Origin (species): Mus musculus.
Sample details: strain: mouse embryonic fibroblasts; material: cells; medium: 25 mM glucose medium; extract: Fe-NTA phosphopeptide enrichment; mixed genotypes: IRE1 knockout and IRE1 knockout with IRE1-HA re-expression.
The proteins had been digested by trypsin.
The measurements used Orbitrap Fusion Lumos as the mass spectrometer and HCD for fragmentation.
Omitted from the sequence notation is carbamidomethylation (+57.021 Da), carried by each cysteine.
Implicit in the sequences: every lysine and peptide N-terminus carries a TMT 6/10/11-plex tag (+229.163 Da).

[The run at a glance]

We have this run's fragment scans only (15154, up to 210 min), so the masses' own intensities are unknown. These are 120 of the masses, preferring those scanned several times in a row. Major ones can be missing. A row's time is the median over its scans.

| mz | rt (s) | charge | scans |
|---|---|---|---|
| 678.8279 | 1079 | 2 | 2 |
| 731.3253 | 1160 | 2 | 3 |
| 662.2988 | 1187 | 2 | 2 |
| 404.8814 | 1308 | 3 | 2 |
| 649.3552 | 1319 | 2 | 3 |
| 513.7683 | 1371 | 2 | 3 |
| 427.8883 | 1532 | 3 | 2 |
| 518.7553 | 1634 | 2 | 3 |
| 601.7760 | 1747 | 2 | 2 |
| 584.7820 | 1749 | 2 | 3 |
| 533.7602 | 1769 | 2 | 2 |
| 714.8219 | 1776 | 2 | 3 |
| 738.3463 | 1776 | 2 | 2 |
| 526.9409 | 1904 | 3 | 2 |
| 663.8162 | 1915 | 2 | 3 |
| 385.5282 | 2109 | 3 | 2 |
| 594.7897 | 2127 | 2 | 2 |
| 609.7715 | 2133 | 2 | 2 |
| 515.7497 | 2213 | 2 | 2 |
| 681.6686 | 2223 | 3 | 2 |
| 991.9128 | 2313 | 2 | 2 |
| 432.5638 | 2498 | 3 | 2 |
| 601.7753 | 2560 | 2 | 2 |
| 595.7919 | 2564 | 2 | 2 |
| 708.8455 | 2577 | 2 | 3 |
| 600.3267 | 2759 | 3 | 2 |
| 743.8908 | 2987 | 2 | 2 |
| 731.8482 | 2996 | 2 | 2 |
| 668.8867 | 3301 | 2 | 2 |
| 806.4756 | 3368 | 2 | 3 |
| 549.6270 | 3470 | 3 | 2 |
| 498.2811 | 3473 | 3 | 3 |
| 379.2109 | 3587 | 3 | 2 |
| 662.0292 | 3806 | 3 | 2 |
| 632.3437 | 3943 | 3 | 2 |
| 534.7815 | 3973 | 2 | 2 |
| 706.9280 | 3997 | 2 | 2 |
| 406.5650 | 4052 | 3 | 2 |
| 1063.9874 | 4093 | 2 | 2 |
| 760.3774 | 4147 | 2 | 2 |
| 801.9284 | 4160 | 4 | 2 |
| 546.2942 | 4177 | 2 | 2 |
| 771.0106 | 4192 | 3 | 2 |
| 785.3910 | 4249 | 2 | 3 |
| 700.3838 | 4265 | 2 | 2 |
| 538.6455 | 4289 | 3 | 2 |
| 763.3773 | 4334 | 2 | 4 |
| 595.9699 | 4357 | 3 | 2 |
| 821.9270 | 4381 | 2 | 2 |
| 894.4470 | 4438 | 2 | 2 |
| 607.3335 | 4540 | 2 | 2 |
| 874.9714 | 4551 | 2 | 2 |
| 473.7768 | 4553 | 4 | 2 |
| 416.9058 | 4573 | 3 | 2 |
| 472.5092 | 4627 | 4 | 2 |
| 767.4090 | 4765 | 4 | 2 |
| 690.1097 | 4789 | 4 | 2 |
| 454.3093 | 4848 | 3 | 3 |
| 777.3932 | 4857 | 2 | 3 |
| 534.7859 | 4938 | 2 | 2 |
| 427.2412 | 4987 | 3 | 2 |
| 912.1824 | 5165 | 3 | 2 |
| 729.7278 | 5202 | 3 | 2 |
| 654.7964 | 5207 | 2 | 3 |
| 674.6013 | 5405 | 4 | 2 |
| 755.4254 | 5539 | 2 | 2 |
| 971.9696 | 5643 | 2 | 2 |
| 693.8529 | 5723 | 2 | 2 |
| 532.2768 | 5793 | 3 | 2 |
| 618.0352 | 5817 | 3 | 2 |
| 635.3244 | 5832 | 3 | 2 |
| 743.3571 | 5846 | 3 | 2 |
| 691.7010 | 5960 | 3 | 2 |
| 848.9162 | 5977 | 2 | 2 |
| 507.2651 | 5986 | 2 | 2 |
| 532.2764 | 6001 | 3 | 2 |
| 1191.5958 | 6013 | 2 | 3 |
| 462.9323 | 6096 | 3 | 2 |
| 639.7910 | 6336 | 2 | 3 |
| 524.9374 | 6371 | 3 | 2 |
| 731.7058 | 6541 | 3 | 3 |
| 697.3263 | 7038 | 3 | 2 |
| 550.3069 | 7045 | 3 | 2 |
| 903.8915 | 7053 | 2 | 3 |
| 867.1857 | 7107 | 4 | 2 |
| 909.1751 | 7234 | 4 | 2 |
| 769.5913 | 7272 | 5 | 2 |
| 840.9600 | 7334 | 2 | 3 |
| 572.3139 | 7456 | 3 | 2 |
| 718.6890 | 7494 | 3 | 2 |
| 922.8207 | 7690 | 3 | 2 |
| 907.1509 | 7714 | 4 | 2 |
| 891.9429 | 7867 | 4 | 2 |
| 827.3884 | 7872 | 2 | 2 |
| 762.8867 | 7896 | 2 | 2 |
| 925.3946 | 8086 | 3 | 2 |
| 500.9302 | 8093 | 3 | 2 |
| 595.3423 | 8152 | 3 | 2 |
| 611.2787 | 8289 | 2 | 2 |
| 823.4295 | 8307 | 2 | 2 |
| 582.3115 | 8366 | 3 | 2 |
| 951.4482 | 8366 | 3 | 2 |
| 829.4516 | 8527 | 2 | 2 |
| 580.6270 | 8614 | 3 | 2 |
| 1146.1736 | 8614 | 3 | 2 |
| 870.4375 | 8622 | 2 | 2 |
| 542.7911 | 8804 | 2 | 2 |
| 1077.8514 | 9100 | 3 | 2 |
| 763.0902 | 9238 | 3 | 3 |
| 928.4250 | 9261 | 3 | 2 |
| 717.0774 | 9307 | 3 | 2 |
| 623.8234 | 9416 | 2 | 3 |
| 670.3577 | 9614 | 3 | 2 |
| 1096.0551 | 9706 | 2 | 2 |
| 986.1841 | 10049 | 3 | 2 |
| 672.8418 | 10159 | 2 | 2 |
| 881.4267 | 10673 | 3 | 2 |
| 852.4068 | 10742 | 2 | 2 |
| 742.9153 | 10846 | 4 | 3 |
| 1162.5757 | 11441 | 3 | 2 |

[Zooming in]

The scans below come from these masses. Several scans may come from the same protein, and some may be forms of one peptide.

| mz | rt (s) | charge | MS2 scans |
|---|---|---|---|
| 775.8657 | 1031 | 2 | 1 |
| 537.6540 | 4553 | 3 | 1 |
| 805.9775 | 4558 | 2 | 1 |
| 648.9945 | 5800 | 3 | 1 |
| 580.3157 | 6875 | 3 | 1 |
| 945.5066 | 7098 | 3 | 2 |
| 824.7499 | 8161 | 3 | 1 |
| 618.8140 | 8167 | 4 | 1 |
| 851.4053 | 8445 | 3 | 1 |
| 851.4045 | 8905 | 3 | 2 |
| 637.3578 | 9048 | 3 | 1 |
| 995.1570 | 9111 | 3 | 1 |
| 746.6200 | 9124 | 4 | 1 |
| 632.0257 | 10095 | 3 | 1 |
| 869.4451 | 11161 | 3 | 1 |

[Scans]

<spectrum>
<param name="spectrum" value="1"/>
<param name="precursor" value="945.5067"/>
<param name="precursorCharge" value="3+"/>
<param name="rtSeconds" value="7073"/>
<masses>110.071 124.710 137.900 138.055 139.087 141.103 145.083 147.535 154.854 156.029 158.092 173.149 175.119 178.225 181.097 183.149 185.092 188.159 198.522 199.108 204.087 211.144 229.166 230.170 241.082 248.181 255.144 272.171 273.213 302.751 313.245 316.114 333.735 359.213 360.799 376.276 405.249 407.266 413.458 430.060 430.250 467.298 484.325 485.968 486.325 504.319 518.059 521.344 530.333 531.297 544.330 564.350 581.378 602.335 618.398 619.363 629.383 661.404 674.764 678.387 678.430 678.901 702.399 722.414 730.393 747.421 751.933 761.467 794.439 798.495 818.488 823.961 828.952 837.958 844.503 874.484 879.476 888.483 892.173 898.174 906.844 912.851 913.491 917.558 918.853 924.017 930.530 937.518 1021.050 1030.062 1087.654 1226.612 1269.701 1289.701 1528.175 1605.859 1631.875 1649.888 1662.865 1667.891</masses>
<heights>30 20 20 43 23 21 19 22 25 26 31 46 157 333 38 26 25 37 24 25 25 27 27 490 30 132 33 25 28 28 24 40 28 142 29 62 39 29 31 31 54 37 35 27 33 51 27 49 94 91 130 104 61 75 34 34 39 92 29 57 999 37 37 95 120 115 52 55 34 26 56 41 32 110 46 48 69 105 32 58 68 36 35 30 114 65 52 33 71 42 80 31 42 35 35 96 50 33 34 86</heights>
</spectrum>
Possible peptides:
* EATAQKPTASSGSTVTT[Phospho]PPPLVR | 80%
* EATAQKPTASSGS[Phospho]TVTTPPPLVR | 5%
From: Transcriptional repressor p66 alpha (Gatad2a, Q8CHY6)
Ions assigned (first sequence): 158.092 (y1-NH3) | 175.119 (y1) | 181.097 (int. PT-H2O) | 183.149 (int. PL-CO) | 199.108 (int. PT) | 211.144 (int. PL) | 230.170 (whole tag) | 359.213 (b1) | 405.249 (int. PPPL) | 407.266 (int. PPLV) | 430.250 (b2) | 467.298 (y4-NH3) | 484.325 (y4) | 486.325 (int. QK) | 504.319 (int. PPPLV) | 531.297 (b3) | 544.330 (b6 2+) | 564.350 (y5-NH3) | 581.378 (y5) | 602.335 (b4) | 661.404 (y6-NH3) | 678.430 (y6) | 678.901 (b9 2+) | 702.399 (a5) | 722.414 (b10 2+) | 730.393 (b5) | 761.467 (y7-H3PO4) | 794.439 (b12 2+) | 828.952 (b13-H2O 2+) | 837.958 (b13 2+) | 879.476 (b14-H2O 2+) | 888.483 (b14 2+) | 912.851 (prec-H3PO4 3+) | 1030.062 (b17-H3PO4 2+) | 1087.654 (b6) | 1649.888 (y17-H3PO4)

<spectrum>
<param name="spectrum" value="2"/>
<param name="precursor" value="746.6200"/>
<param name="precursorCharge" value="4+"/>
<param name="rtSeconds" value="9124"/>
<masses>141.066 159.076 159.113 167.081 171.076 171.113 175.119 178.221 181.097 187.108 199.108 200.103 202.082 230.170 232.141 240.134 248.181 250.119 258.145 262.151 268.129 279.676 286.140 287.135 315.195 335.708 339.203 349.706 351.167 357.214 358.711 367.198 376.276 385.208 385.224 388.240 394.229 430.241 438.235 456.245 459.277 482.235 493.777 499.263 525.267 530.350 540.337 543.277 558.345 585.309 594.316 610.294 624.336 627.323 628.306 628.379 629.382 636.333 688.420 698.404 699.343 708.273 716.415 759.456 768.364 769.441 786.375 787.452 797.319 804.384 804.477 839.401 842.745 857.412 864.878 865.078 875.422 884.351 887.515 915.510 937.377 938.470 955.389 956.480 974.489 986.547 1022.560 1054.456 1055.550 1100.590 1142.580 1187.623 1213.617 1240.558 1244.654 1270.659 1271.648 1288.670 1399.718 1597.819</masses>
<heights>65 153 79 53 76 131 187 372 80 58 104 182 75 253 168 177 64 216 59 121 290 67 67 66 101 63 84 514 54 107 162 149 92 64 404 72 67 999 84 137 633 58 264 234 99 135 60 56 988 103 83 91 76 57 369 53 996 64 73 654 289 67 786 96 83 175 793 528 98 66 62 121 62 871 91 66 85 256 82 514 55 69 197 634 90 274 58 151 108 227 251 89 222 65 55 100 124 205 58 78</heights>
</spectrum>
Possible peptides:
* GTAVASAQANSTPTSVASVVASAES[Phospho]PASR | 99%
From: Transcriptional repressor p66 alpha (Gatad2a, Q8CHY6)
Ions assigned: 141.066 (int. AS-H2O) | 159.076 (int. AS) | 159.113 (int. SV-CO) | 171.113 (int. AV) | 175.119 (y1) | 181.097 (int. TP-H2O) | 187.108 (int. SV) | 199.108 (int. TP) | 200.103 (int. AQ) | 202.082 (int. NS) | 230.170 (whole tag) | 240.134 (int. VAS-H2O) | 258.145 (int. VAS) | 262.151 (y2) | 268.129 (int. STP-H2O) | 286.140 (int. STP) | 287.135 (int. SAQ) | 357.214 (int. VASV) | 385.208 (int. PTSV) | 388.240 (b2) | 430.241 (y4) | 456.245 (int. PTSVA) | 459.277 (b3) | 499.263 (y5-H3PO4) | 530.350 (a4) | 540.337 (b4-H2O) | 543.277 (int. PTSVAS) | 558.345 (b4) | 628.306 (y6-H3PO4) | 629.382 (b5) | 688.420 (a6) | 698.404 (b6-H2O) | 699.343 (y7-H3PO4) | 708.273 (y6-H2O) | 716.415 (b6) | 759.456 (a7) | 769.441 (b7-H2O) | 786.375 (y8-H3PO4) | 787.452 (b7) | 797.319 (y7) | 839.401 (y17-H2O 2+) | 857.412 (y9-H3PO4) | 884.351 (y8) | 887.515 (a8) | 915.510 (b8) | 937.377 (y9-H2O) | 955.389 (y9) | 956.480 (y10-H3PO4) | 986.547 (b9) | 1054.456 (y10) | 1055.550 (y11-H3PO4) | 1100.590 (b10) | 1142.580 (y12-H3PO4) | 1187.623 (b11) | 1213.617 (y13-H3PO4) | 1240.558 (y12) | 1270.659 (b12-H2O) | 1271.648 (b12-NH3) | 1288.670 (b12) | 1399.718 (y15-H3PO4) | 1597.819 (y17-H3PO4)

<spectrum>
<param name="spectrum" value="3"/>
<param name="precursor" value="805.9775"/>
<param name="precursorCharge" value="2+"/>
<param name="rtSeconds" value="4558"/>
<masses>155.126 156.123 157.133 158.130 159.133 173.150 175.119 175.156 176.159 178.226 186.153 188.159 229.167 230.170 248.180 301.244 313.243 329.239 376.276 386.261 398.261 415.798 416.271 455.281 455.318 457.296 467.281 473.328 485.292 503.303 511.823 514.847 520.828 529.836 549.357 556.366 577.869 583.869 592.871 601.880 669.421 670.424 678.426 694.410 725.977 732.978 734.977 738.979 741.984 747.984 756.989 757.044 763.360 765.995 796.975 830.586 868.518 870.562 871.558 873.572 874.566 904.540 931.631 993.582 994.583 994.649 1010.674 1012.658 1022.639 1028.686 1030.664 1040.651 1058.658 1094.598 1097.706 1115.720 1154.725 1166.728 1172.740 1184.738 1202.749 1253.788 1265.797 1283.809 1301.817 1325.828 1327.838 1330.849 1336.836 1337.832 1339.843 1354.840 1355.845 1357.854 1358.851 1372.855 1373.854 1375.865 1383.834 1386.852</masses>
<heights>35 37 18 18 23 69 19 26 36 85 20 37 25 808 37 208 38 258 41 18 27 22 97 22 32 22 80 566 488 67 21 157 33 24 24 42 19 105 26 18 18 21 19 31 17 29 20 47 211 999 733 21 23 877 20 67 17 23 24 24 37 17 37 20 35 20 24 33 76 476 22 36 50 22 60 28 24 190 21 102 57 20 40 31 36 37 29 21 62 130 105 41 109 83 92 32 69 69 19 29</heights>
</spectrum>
Possible peptides:
* VSS[Phospho]PTKPK | 99%
From: General transcription factor 3C polypeptide 2 (Gtf3c2, Q8BL74)
Ions assigned: 230.170 (whole tag) | 301.244 (a1) | 329.239 (b1) | 376.276 (y1) | 398.261 (b2-H2O) | 416.271 (b2) | 455.318 (y2-H2O) | 473.328 (y2) | 485.292 (b3-H3PO4) | 514.847 (y5 2+) | 520.828 (b6-H3PO4 2+) | 549.357 (y6-H3PO4 2+) | 556.366 (int. PTK) | 592.871 (y7-H3PO4 2+) | 756.989 (prec-H3PO4 2+) | 763.360 (b5-H2O) | 796.975 (prec-H2O 2+) | 830.586 (y3) | 931.631 (y4) | 1010.674 (y5-H2O) | 1028.686 (y5) | 1040.651 (b6-H3PO4) | 1097.706 (y6-H3PO4) | 1184.738 (y7-H3PO4)

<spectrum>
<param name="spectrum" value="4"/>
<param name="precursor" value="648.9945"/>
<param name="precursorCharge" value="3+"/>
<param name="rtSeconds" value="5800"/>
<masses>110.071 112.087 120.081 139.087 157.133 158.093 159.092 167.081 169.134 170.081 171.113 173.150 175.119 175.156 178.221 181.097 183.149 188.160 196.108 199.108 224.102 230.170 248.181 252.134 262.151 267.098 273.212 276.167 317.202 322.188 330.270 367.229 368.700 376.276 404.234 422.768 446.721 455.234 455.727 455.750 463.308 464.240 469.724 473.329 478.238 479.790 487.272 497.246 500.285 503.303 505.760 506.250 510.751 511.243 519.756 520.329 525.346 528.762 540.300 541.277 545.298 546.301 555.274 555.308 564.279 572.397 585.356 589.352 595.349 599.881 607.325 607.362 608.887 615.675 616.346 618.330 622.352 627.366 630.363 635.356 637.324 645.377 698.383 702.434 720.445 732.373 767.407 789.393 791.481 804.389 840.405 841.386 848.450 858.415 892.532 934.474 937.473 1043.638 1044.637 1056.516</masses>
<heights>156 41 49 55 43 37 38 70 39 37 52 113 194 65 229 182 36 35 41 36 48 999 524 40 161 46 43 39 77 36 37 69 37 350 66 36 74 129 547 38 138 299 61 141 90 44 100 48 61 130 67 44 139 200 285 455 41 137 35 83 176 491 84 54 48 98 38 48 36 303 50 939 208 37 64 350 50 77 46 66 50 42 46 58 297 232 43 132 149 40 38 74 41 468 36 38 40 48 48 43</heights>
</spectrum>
Possible peptides:
* SSVDNGS[Phospho]PTALSGSK | 99%
From: Rho GTPase-activating protein 24 (Arhgap24, Q8C4V1)
Ions assigned: 230.170 (whole tag) | 317.202 (b1) | 376.276 (y1) | 404.234 (b2) | 463.308 (y2) | 503.303 (b3) | 520.329 (y3) | 589.352 (y4-H2O) | 607.362 (y4) | 618.330 (b4) | 702.434 (y5-H2O) | 720.445 (y5) | 732.373 (b5) | 789.393 (b6) | 791.481 (y6) | 858.415 (b7-H3PO4) | 892.532 (y7) | 1056.516 (b9-H3PO4)

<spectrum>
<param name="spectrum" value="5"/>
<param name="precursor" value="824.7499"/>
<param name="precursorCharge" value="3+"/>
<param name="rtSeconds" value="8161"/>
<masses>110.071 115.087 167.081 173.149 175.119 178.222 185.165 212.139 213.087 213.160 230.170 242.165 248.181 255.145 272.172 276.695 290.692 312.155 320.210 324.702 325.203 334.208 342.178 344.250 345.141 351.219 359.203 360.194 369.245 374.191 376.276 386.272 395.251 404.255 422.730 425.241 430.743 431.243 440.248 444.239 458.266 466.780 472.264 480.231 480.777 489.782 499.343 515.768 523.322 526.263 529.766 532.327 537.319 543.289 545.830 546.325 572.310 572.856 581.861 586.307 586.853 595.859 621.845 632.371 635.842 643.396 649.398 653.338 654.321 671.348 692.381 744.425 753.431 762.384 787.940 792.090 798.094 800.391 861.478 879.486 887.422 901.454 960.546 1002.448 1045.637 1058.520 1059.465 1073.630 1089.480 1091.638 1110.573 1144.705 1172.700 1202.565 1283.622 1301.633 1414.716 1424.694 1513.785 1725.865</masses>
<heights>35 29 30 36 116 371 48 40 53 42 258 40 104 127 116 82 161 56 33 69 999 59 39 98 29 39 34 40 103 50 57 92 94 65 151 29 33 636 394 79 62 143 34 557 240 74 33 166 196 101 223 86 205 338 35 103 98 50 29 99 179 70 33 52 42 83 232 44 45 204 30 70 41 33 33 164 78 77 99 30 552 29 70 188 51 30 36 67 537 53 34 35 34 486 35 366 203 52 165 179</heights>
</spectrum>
Possible peptides:
* RPPS[Phospho]PDVIVLSDSEQPSSPR | 99%
From: Transcriptional repressor p66 alpha (Gatad2a, Q8CHY6)
Ions assigned: 175.119 (y1) | 185.165 (int. VI-CO) | 213.087 (int. PD) | 213.160 (int. VI) | 230.170 (whole tag) | 242.165 (b2 2+) | 255.145 (y2-NH3) | 272.172 (y2) | 290.692 (b3 2+) | 312.155 (int. PDV) | 325.203 (b4-H3PO4 2+) | 342.178 (y3-NH3) | 345.141 (int. SEQ) | 359.203 (y3) | 374.191 (b4 2+) | 386.272 (b1) | 425.241 (int. PDVI) | 431.243 (b6-H3PO4 2+) | 480.231 (b6 2+) | 480.777 (b7-H3PO4 2+) | 526.263 (y5-NH3) | 529.766 (b7 2+) | 537.319 (b8-H3PO4 2+) | 543.289 (y5) | 586.307 (b8 2+) | 586.853 (b9-H3PO4 2+) | 635.842 (b9 2+) | 643.396 (b10-H3PO4 2+) | 649.398 (b4-H3PO4) | 653.338 (y6-H2O) | 654.321 (y6-NH3) | 671.348 (y6) | 692.381 (b10 2+) | 744.425 (b12-H3PO4 2+) | 787.940 (b13-H3PO4 2+) | 792.090 (prec-H3PO4 3+) | 800.391 (y7) | 861.478 (b6-H3PO4) | 887.422 (y8) | 901.454 (b14 2+) | 960.546 (b7-H3PO4) | 1002.448 (y9) | 1058.520 (b7) | 1073.630 (b8-H3PO4) | 1089.480 (y10) | 1172.700 (b9-H3PO4) | 1202.565 (y11) | 1283.622 (y12-H2O) | 1301.633 (y12) | 1414.716 (y13) | 1513.785 (y14) | 1725.865 (y16)

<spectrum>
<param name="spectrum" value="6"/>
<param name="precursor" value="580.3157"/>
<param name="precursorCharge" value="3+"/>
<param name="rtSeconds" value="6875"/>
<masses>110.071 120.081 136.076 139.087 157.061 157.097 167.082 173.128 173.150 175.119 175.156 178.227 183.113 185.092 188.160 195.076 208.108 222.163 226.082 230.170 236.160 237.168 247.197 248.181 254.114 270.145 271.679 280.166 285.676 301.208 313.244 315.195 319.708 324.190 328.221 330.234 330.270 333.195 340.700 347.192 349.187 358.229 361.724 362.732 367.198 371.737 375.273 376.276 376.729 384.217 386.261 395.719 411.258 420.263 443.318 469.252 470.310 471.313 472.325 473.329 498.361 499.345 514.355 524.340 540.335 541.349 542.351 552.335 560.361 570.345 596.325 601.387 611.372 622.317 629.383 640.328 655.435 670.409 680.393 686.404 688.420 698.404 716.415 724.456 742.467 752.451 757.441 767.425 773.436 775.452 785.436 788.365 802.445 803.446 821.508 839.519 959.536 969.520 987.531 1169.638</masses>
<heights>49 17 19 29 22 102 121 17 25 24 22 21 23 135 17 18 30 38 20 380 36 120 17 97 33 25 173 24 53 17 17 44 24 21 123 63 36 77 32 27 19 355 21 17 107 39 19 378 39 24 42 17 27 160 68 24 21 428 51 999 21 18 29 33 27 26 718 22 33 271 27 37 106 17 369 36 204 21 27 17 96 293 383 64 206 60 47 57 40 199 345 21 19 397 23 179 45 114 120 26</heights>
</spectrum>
Possible peptides:
* GVLHT[Phospho]FSQSPK | 80%
* GVLHTFSQS[Phospho]PK | 20%
From: Transcriptional repressor p66 alpha (Gatad2a, Q8CHY6)
Ions assigned (first sequence): 110.071 (imm(H)) | 120.081 (imm(F)) | 230.170 (whole tag) | 237.168 (y2 2+) | 271.679 (y3-H2O 2+) | 376.276 (y1) | 386.261 (b2) | 473.329 (y2) | 499.345 (b3) | 542.351 (y3-H2O) | 560.361 (y3) | 670.409 (y4-H2O) | 688.420 (y4) | 757.441 (y5-H2O) | 775.452 (y5)

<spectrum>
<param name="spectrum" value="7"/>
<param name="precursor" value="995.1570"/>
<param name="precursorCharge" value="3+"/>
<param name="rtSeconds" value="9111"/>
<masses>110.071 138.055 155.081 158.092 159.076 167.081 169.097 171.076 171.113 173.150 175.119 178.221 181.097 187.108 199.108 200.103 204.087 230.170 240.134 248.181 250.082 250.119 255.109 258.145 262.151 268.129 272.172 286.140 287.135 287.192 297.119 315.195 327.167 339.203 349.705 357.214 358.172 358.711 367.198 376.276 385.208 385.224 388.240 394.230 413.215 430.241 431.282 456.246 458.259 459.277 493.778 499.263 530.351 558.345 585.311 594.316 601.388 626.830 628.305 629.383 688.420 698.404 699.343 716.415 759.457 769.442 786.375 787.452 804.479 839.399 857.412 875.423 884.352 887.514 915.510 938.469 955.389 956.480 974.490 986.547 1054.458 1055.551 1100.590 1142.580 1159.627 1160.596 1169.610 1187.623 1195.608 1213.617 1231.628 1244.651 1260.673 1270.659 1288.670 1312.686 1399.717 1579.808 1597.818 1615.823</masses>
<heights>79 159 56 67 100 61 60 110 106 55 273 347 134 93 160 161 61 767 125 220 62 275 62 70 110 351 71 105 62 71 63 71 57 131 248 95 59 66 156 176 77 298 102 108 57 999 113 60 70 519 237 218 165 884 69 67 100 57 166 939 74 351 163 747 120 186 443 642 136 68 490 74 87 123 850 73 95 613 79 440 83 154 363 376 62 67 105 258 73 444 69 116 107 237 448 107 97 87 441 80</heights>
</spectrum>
The same neutral mass as scan 2, in a different charge state and at about the same time. The peaks in common include scan 2's b11, b12, y1, y2, y4, y8, y9 and y10.
Possible peptides:
* GTAVASAQANSTPTSVASVVASAES[Phospho]PASR | 99%
From: Transcriptional repressor p66 alpha (Gatad2a, Q8CHY6)
Ions assigned: 158.092 (y1-NH3) | 159.076 (int. AS) | 169.097 (int. PA) | 171.113 (int. AV) | 175.119 (y1) | 181.097 (int. TP-H2O) | 187.108 (int. SV) | 199.108 (int. TP) | 200.103 (int. AQ) | 230.170 (whole tag) | 240.134 (int. VAS-H2O) | 258.145 (int. VAS) | 262.151 (y2) | 268.129 (int. STP-H2O) | 286.140 (int. STP) | 287.135 (int. SAQ) | 287.192 (b1) | 357.214 (int. VASV) | 358.172 (int. ASAQ) | 385.208 (int. PTSV) | 388.240 (b2) | 413.215 (y4-NH3) | 430.241 (y4) | 431.282 (a3) | 456.246 (int. PTSVA) | 459.277 (b3) | 499.263 (y5-H3PO4) | 530.351 (a4) | 558.345 (b4) | 601.388 (a5) | 628.305 (y6-H3PO4) | 629.383 (b5) | 688.420 (a6) | 698.404 (b6-H2O) | 699.343 (y7-H3PO4) | 716.415 (b6) | 759.457 (a7) | 769.442 (b7-H2O) | 786.375 (y8-H3PO4) | 787.452 (b7) | 839.399 (y17-H2O 2+) | 857.412 (y9-H3PO4) | 884.352 (y8) | 887.514 (a8) | 915.510 (b8) | 955.389 (y9) | 956.480 (y10-H3PO4) | 986.547 (b9) | 1054.458 (y10) | 1055.551 (y11-H3PO4) | 1100.590 (b10) | 1142.580 (y12-H3PO4) | 1159.627 (a11) | 1169.610 (b11-H2O) | 1187.623 (b11) | 1213.617 (y13-H3PO4) | 1260.673 (a12) | 1270.659 (b12-H2O) | 1288.670 (b12) | 1312.686 (y14-H3PO4) | 1399.717 (y15-H3PO4) | 1597.818 (y17-H3PO4)

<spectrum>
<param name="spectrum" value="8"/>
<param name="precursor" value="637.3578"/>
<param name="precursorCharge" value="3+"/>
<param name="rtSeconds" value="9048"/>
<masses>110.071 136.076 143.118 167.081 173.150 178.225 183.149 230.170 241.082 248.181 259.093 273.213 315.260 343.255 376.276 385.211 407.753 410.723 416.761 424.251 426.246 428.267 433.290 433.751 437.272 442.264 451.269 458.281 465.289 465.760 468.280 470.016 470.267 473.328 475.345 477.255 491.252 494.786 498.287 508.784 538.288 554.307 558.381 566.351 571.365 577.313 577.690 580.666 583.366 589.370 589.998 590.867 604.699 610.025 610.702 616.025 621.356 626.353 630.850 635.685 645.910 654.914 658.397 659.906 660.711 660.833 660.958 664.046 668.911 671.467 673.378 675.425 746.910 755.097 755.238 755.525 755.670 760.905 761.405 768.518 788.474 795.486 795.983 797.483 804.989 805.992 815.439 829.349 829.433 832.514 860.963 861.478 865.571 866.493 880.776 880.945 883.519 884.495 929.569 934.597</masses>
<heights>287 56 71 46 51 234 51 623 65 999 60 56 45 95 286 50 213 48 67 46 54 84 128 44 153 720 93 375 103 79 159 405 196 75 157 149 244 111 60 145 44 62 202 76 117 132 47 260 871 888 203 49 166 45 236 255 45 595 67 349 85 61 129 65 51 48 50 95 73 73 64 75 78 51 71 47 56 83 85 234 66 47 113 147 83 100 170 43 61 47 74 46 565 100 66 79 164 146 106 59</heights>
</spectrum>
Possible peptides:
* LDISRS[Phospho]PPLM[Oxidation]VK | 99%
From: Rho GTPase-activating protein 24 (Arhgap24, Q8C4V1)
Ions assigned: 230.170 (whole tag) | 315.260 (a1) | 343.255 (b1) | 376.276 (y1) | 407.753 (b5 2+) | 416.761 (y5 2+) | 433.290 (y6-CH4SO 2+) | 442.264 (b6-H3PO4 2+) | 458.281 (b2) | 465.289 (y6 2+) | 475.345 (y2) | 491.252 (b6 2+) | 558.381 (y3-CH4SO) | 571.365 (b3) | 604.699 (prec-H3PO4 3+) | 616.025 (prec-CH4SO 3+) | 658.397 (b4) | 671.467 (y4-CH4SO) | 768.518 (y5-CH4SO) | 832.514 (y5) | 865.571 (y6-CH4SO) | 883.519 (b6-H3PO4) | 929.569 (y6)

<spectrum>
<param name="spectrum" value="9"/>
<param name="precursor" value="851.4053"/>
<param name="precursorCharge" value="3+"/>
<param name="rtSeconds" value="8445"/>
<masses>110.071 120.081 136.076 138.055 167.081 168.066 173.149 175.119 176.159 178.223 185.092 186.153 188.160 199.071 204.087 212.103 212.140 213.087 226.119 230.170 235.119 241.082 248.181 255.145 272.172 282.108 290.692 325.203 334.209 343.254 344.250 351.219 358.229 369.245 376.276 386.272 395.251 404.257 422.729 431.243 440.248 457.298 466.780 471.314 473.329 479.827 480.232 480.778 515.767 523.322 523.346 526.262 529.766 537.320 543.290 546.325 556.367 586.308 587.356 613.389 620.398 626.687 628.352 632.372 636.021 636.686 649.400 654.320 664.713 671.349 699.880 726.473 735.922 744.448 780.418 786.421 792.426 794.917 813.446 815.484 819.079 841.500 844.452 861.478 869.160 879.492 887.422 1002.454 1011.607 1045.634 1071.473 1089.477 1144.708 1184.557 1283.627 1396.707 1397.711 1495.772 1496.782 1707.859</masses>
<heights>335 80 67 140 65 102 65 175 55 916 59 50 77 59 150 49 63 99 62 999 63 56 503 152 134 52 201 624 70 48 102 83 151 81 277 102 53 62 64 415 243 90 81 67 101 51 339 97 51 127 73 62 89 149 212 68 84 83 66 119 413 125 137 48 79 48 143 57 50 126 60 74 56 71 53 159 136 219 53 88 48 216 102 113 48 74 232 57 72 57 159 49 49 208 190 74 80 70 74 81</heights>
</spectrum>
Relative to scan 5, the neutral mass is about 79.97 Da heavier. The peaks in common include that scan's b7 2+, b8 2+, y1, y2, y5, y6, y8 and y9.
Possible peptides:
* RPPS[Phospho]PDVIVLS[Phospho]DSEQPSSPR | 99%
From: Transcriptional repressor p66 alpha (Gatad2a, Q8CHY6)
Ions assigned: 175.119 (y1) | 230.170 (whole tag) | 255.145 (y2-NH3) | 272.172 (y2) | 290.692 (b3 2+) | 325.203 (b4-H3PO4 2+) | 386.272 (b1) | 431.243 (b6-H3PO4 2+) | 480.232 (b6 2+) | 480.778 (b7-H3PO4 2+) | 526.262 (y5-NH3) | 529.766 (b7 2+) | 537.320 (b8-H3PO4 2+) | 543.290 (y5) | 586.308 (b8 2+) | 649.400 (b4-H3PO4) | 654.320 (y6-NH3) | 671.349 (y6) | 861.478 (b6-H3PO4) | 887.422 (y8) | 1002.454 (y9) | 1071.473 (y10-H3PO4) | 1184.557 (y11-H3PO4) | 1283.627 (y12-H3PO4) | 1396.707 (y13-H3PO4) | 1397.711 (y13-H3PO4 isotope) | 1495.772 (y14-H3PO4) | 1496.782 (y14-H3PO4 isotope) | 1707.859 (y16-H3PO4)

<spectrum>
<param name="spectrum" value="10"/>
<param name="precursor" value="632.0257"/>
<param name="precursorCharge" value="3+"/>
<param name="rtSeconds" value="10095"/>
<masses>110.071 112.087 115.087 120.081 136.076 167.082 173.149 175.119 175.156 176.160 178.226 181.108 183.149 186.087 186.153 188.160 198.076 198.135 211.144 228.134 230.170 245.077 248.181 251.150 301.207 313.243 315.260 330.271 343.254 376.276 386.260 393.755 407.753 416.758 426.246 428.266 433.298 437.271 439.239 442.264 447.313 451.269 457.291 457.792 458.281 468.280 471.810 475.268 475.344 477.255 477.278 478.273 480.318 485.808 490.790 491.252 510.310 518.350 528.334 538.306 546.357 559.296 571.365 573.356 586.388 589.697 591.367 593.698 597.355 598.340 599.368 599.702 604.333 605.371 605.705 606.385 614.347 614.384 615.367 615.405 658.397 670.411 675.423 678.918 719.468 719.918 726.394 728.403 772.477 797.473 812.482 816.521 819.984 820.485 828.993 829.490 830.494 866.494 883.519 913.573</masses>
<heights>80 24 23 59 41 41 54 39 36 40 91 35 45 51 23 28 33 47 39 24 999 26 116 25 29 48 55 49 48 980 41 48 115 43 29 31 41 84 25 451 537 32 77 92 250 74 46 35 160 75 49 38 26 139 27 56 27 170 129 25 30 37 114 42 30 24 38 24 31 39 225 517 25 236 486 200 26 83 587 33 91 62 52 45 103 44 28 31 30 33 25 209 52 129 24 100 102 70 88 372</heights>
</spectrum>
Compared with scan 8, this peptide measures about 16.00 Da lighter. Shared peaks include that scan's b1, b2, b3, b4, b5 2+, b6 2+, y1 and y2. Shifted by that mass, divided by the ion's charge: scan 8's y5 to 816.521, y6 to 913.573, y6 2+ to 457.291.
Possible peptides:
* LDISRS[Phospho]PPLMVK | 99%
From: Rho GTPase-activating protein 24 (Arhgap24, Q8C4V1)
Ions assigned: 112.087 (imm(R-NH3)) | 230.170 (whole tag) | 315.260 (a1) | 343.254 (b1) | 376.276 (y1) | 407.753 (b5 2+) | 439.239 (int. PPLM) | 442.264 (b6-H3PO4 2+) | 457.291 (y6 2+) | 458.281 (b2) | 475.344 (y2) | 490.790 (b7-H3PO4 2+) | 491.252 (b6 2+) | 538.306 (int. PPLMV) | 571.365 (b3) | 599.368 (prec-H3PO4 3+) | 606.385 (y3) | 658.397 (b4) | 719.468 (y4) | 797.473 (b5-NH3) | 816.521 (y5) | 883.519 (b6-H3PO4) | 913.573 (y6)

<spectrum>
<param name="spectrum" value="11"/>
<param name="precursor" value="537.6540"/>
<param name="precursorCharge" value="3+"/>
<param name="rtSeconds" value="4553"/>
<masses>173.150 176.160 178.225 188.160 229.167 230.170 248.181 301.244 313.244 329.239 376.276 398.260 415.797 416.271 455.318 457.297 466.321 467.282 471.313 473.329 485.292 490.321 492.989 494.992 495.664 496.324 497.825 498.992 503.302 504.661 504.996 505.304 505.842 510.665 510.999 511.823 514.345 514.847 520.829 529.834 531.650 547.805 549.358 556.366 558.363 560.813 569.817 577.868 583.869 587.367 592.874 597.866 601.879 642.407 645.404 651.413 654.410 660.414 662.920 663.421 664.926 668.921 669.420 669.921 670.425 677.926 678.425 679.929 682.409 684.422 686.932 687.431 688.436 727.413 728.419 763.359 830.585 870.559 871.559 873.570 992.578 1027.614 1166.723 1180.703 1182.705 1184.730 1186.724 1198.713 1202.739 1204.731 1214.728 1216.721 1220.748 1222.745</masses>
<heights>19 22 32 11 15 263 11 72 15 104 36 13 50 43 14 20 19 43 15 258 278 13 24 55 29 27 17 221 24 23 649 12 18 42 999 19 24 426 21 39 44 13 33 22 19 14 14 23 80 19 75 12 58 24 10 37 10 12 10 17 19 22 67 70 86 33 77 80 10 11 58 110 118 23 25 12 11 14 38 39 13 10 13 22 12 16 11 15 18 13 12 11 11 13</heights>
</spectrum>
Same neutral mass as scan 3, at another charge and at about the same time. Shared peaks include scan 3's b1, b2, y1, y2, y3 and y5 2+.
Possible peptides:
* VSS[Phospho]PTKPK | 98%
From: General transcription factor 3C polypeptide 2 (Gtf3c2, Q8BL74)
Ions assigned: 230.170 (whole tag) | 301.244 (a1) | 329.239 (b1) | 376.276 (y1) | 398.260 (b2-H2O) | 415.797 (y3 2+) | 416.271 (b2) | 455.318 (y2-H2O) | 466.321 (y4 2+) | 473.329 (y2) | 485.292 (b3-H3PO4) | 504.996 (prec-H3PO4 3+) | 505.842 (y5-H2O 2+) | 514.847 (y5 2+) | 520.829 (b6-H3PO4 2+) | 531.650 (prec-H2O 3+) | 549.358 (y6-H3PO4 2+) | 556.366 (int. PTK) | 560.813 (b6-H2O 2+) | 569.817 (b6 2+) | 592.874 (y7-H3PO4 2+) | 763.359 (b5-H2O) | 830.585 (y3) | 1184.730 (y7-H3PO4)

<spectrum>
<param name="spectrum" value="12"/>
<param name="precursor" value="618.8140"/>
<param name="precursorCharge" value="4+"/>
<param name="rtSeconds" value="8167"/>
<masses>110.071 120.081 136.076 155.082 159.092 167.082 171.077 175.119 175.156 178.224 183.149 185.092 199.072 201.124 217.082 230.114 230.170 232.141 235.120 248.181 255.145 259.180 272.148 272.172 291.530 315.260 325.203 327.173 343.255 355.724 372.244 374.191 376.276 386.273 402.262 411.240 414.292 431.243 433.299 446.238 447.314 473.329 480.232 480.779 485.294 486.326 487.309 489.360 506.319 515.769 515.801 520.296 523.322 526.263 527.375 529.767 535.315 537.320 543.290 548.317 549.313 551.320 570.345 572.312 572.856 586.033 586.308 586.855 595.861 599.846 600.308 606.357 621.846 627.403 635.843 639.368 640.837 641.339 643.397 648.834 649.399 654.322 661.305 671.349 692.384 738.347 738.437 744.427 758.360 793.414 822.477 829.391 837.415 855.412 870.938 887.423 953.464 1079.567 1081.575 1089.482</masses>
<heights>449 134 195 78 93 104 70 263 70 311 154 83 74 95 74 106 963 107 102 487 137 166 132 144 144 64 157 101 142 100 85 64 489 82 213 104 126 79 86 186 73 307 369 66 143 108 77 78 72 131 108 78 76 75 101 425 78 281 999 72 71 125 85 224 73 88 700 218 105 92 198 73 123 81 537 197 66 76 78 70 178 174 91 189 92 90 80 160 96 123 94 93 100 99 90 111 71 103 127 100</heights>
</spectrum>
Same neutral mass as scan 5, in a different charge state and at about the same time. Recurring here: scan 5's b9 2+, b10 2+, y1, y2, y5, y6, y8 and y10.
Possible peptides:
* RPPS[Phospho]PDVIVLSDSEQPSSPR | 99%
From: Transcriptional repressor p66 alpha (Gatad2a, Q8CHY6)
Ions assigned: 175.119 (y1) | 230.170 (whole tag) | 255.145 (y2-NH3) | 272.148 (y5 2+) | 272.172 (y2) | 325.203 (b4-H3PO4 2+) | 327.173 (y6-H2O 2+) | 374.191 (b4 2+) | 386.273 (b1) | 431.243 (b6-H3PO4 2+) | 446.238 (y4) | 480.232 (b6 2+) | 480.779 (b7-H3PO4 2+) | 526.263 (y5-NH3) | 529.767 (b7 2+) | 537.320 (b8-H3PO4 2+) | 543.290 (y5) | 586.308 (b8 2+) | 586.855 (b9-H3PO4 2+) | 635.843 (b9 2+) | 643.397 (b10-H3PO4 2+) | 649.399 (b4-H3PO4) | 654.322 (y6-NH3) | 671.349 (y6) | 692.384 (b10 2+) | 744.427 (b12-H3PO4 2+) | 793.414 (b12 2+) | 887.423 (y8) | 1089.482 (y10)

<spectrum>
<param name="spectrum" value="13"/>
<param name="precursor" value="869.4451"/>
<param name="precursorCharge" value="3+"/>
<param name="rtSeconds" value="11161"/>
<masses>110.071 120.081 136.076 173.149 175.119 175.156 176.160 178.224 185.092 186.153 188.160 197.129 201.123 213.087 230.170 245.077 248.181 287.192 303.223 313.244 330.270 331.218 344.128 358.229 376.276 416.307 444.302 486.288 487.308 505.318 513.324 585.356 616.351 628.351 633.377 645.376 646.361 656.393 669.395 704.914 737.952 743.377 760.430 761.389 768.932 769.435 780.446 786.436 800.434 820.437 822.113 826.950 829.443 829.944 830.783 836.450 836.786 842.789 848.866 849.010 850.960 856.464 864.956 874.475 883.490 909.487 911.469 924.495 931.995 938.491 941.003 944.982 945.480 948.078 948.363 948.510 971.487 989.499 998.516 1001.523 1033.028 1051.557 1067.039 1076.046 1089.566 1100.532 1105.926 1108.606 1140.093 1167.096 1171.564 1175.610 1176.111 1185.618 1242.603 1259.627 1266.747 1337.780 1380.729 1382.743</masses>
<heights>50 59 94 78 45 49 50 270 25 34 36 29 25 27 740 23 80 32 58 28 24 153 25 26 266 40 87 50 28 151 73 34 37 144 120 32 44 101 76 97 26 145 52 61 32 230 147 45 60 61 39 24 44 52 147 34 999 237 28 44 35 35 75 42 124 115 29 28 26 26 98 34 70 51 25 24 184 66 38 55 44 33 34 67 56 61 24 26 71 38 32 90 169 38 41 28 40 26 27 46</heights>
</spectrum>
Possible peptides:
* TLS[Phospho]DDLDEAAKEFQEK | 99%
From: RNA cytidine acetyltransferase (Nat10, Q8K224)
Ions assigned: 120.081 (imm(F)) | 230.170 (whole tag) | 245.077 (int. DE) | 303.223 (a1) | 331.218 (b1) | 376.276 (y1) | 416.307 (a2) | 444.302 (b2) | 487.308 (y2-H2O) | 505.318 (y2) | 513.324 (b3-H3PO4) | 616.351 (y3-NH3) | 628.351 (b4-H3PO4) | 633.377 (y3) | 669.395 (y7 2+) | 704.914 (y8 2+) | 743.377 (b5-H3PO4) | 760.430 (y9-H2O 2+) | 769.435 (y9 2+) | 780.446 (y4) | 800.434 (b11-H3PO4 2+) | 826.950 (y10 2+) | 836.786 (prec-H3PO4 3+) | 856.464 (b6-H3PO4) | 864.956 (b12-H3PO4 2+) | 883.490 (y11 2+) | 909.487 (y5) | 931.995 (y12-H2O 2+) | 938.491 (b13-H3PO4 2+) | 941.003 (y12 2+) | 971.487 (b7-H3PO4) | 998.516 (y13 2+) | 1033.028 (y14-H3PO4 2+) | 1067.039 (b15-H3PO4 2+) | 1089.566 (y15-H3PO4 2+) | 1100.532 (b8-H3PO4) | 1171.564 (b9-H3PO4) | 1242.603 (b10-H3PO4) | 1266.747 (y6) | 1337.780 (y7)

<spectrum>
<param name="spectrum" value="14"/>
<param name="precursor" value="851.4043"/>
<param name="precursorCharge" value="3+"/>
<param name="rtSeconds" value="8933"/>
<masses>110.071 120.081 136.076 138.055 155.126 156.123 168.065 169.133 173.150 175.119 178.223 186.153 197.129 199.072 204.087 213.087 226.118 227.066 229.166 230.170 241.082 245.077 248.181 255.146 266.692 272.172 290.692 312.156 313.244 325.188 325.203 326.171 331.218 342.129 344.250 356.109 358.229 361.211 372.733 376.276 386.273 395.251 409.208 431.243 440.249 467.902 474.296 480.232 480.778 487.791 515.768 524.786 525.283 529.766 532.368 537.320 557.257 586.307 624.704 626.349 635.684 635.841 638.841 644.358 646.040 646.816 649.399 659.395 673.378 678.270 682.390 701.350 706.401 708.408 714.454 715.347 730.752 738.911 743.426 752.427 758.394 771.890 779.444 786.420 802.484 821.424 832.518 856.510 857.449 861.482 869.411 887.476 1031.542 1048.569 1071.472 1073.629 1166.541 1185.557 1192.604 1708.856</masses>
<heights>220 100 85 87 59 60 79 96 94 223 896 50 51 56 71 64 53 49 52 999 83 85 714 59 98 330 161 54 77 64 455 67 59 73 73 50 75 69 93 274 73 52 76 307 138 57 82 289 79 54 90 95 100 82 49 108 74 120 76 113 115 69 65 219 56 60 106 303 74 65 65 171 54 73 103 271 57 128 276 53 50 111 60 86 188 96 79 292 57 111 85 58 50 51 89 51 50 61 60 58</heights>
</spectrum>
The same precursor as scan 9, but 8 min later. A modification may sit on another residue here, which would move the fragments between the two sites. Recurring here: that scan's b1, b3 2+, b6 2+, b7 2+, b8 2+, y1 and y2.
Possible peptides:
* RPPS[Phospho]PDVIVLSDSEQPSS[Phospho]PR | 70%
* RPPS[Phospho]PDVIVLSDSEQPS[Phospho]SPR | 20%
* RPPS[Phospho]PDVIVLSDS[Phospho]EQPSSPR | 5%
From: Transcriptional repressor p66 alpha (Gatad2a, Q8CHY6)
Ions assigned (first sequence): 175.119 (y1) | 230.170 (whole tag) | 255.146 (y2-NH3) | 272.172 (y2) | 290.692 (b3 2+) | 312.156 (int. PDV) | 325.203 (b4-H3PO4 2+) | 386.273 (b1) | 431.243 (b6-H3PO4 2+) | 480.232 (b6 2+) | 480.778 (b7-H3PO4 2+) | 525.283 (y5-H3PO4) | 529.766 (b7 2+) | 537.320 (b8-H3PO4 2+) | 586.307 (b8 2+) | 635.841 (b9 2+) | 649.399 (b4-H3PO4) | 861.482 (b6-H3PO4) | 869.411 (y8-H3PO4) | 1071.472 (y10-H3PO4) | 1073.629 (b8-H3PO4)

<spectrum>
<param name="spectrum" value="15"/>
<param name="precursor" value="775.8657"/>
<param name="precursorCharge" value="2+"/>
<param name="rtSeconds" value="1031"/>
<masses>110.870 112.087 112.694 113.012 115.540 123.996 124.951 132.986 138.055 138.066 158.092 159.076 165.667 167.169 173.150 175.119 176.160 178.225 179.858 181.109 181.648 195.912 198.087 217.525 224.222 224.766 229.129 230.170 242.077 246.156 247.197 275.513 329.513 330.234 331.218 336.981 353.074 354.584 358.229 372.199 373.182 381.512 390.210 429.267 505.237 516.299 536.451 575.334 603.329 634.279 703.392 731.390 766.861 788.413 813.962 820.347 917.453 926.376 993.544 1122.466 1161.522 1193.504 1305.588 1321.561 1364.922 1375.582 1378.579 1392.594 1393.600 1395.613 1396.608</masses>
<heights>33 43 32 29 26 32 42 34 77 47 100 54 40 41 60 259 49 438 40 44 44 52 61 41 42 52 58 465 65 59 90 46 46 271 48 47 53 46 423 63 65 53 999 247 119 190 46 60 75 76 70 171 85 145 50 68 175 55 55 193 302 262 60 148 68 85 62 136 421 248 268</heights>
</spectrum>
Possible peptides:
* QASSQGEEDGSAR | 99%
From: General transcription factor 3C polypeptide 2 (Gtf3c2, Q8BL74)
Ions assigned: 112.087 (imm(R-NH3)) | 158.092 (y1-NH3) | 159.076 (int. AS) | 175.119 (y1) | 229.129 (y2-NH3) | 230.170 (whole tag) | 246.156 (y2) | 330.234 (a1) | 358.229 (b1) | 372.199 (y4-H2O) | 373.182 (y4-NH3) | 390.210 (y4) | 429.267 (b2) | 505.237 (y5) | 516.299 (b3) | 575.334 (a4) | 603.329 (b4) | 634.279 (y6) | 703.392 (a5) | 731.390 (b5) | 766.861 (prec-H2O 2+) | 788.413 (b6) | 820.347 (y8) | 917.453 (b7) | 1122.466 (y11) | 1161.522 (b9) | 1193.504 (y12) | 1305.588 (b11)

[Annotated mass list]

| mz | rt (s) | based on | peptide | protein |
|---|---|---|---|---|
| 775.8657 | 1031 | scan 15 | QASSQGEEDGSAR | Gtf3c2 |
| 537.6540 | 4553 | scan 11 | VSS[Phospho]PTKPK | Gtf3c2 |
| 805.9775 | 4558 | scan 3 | VSS[Phospho]PTKPK | Gtf3c2 |
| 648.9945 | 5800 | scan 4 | SSVDNGS[Phospho]PTALSGSK | Arhgap24 |
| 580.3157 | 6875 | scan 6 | GVLHT[Phospho]FSQSPK (site uncertain) | Gatad2a |
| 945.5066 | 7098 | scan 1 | EATAQKPTASSGSTVTT[Phospho]PPPLVR (site uncertain) | Gatad2a |
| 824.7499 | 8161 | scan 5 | RPPS[Phospho]PDVIVLSDSEQPSSPR | Gatad2a |
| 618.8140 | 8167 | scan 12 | RPPS[Phospho]PDVIVLSDSEQPSSPR | Gatad2a |
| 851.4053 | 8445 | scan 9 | RPPS[Phospho]PDVIVLS[Phospho]DSEQPSSPR | Gatad2a |
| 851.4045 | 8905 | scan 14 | RPPS[Phospho]PDVIVLSDSEQPSS[Phospho]PR (site uncertain) | Gatad2a |
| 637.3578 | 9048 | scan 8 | LDISRS[Phospho]PPLM[Oxidation]VK | Arhgap24 |
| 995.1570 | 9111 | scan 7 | GTAVASAQANSTPTSVASVVASAES[Phospho]PASR | Gatad2a |
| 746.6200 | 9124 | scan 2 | GTAVASAQANSTPTSVASVVASAES[Phospho]PASR | Gatad2a |
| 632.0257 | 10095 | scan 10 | LDISRS[Phospho]PPLMVK | Arhgap24 |
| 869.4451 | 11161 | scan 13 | TLS[Phospho]DDLDEAAKEFQEK | Nat10 |

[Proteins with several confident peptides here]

- Scans 1, 2, 5, 6, 7, 9, 12 and 14: 4 peptides of Transcriptional repressor p66 alpha (Gatad2a, Q8CHY6). These scans cover residues 93-112, 169-191, 311-339 and 537-547 of its 629 residues.
- Scans 3, 11 and 15: 2 peptides of General transcription factor 3C polypeptide 2 (Gtf3c2, Q8BL74). These scans cover residues 217-224 and 228-240 of its 907 residues.
- Scans 4, 8 and 10: 2 peptides of Rho GTPase-activating protein 24 (Arhgap24, Q8C4V1). These scans cover residues 384-398 and 409-420 of its 747 residues.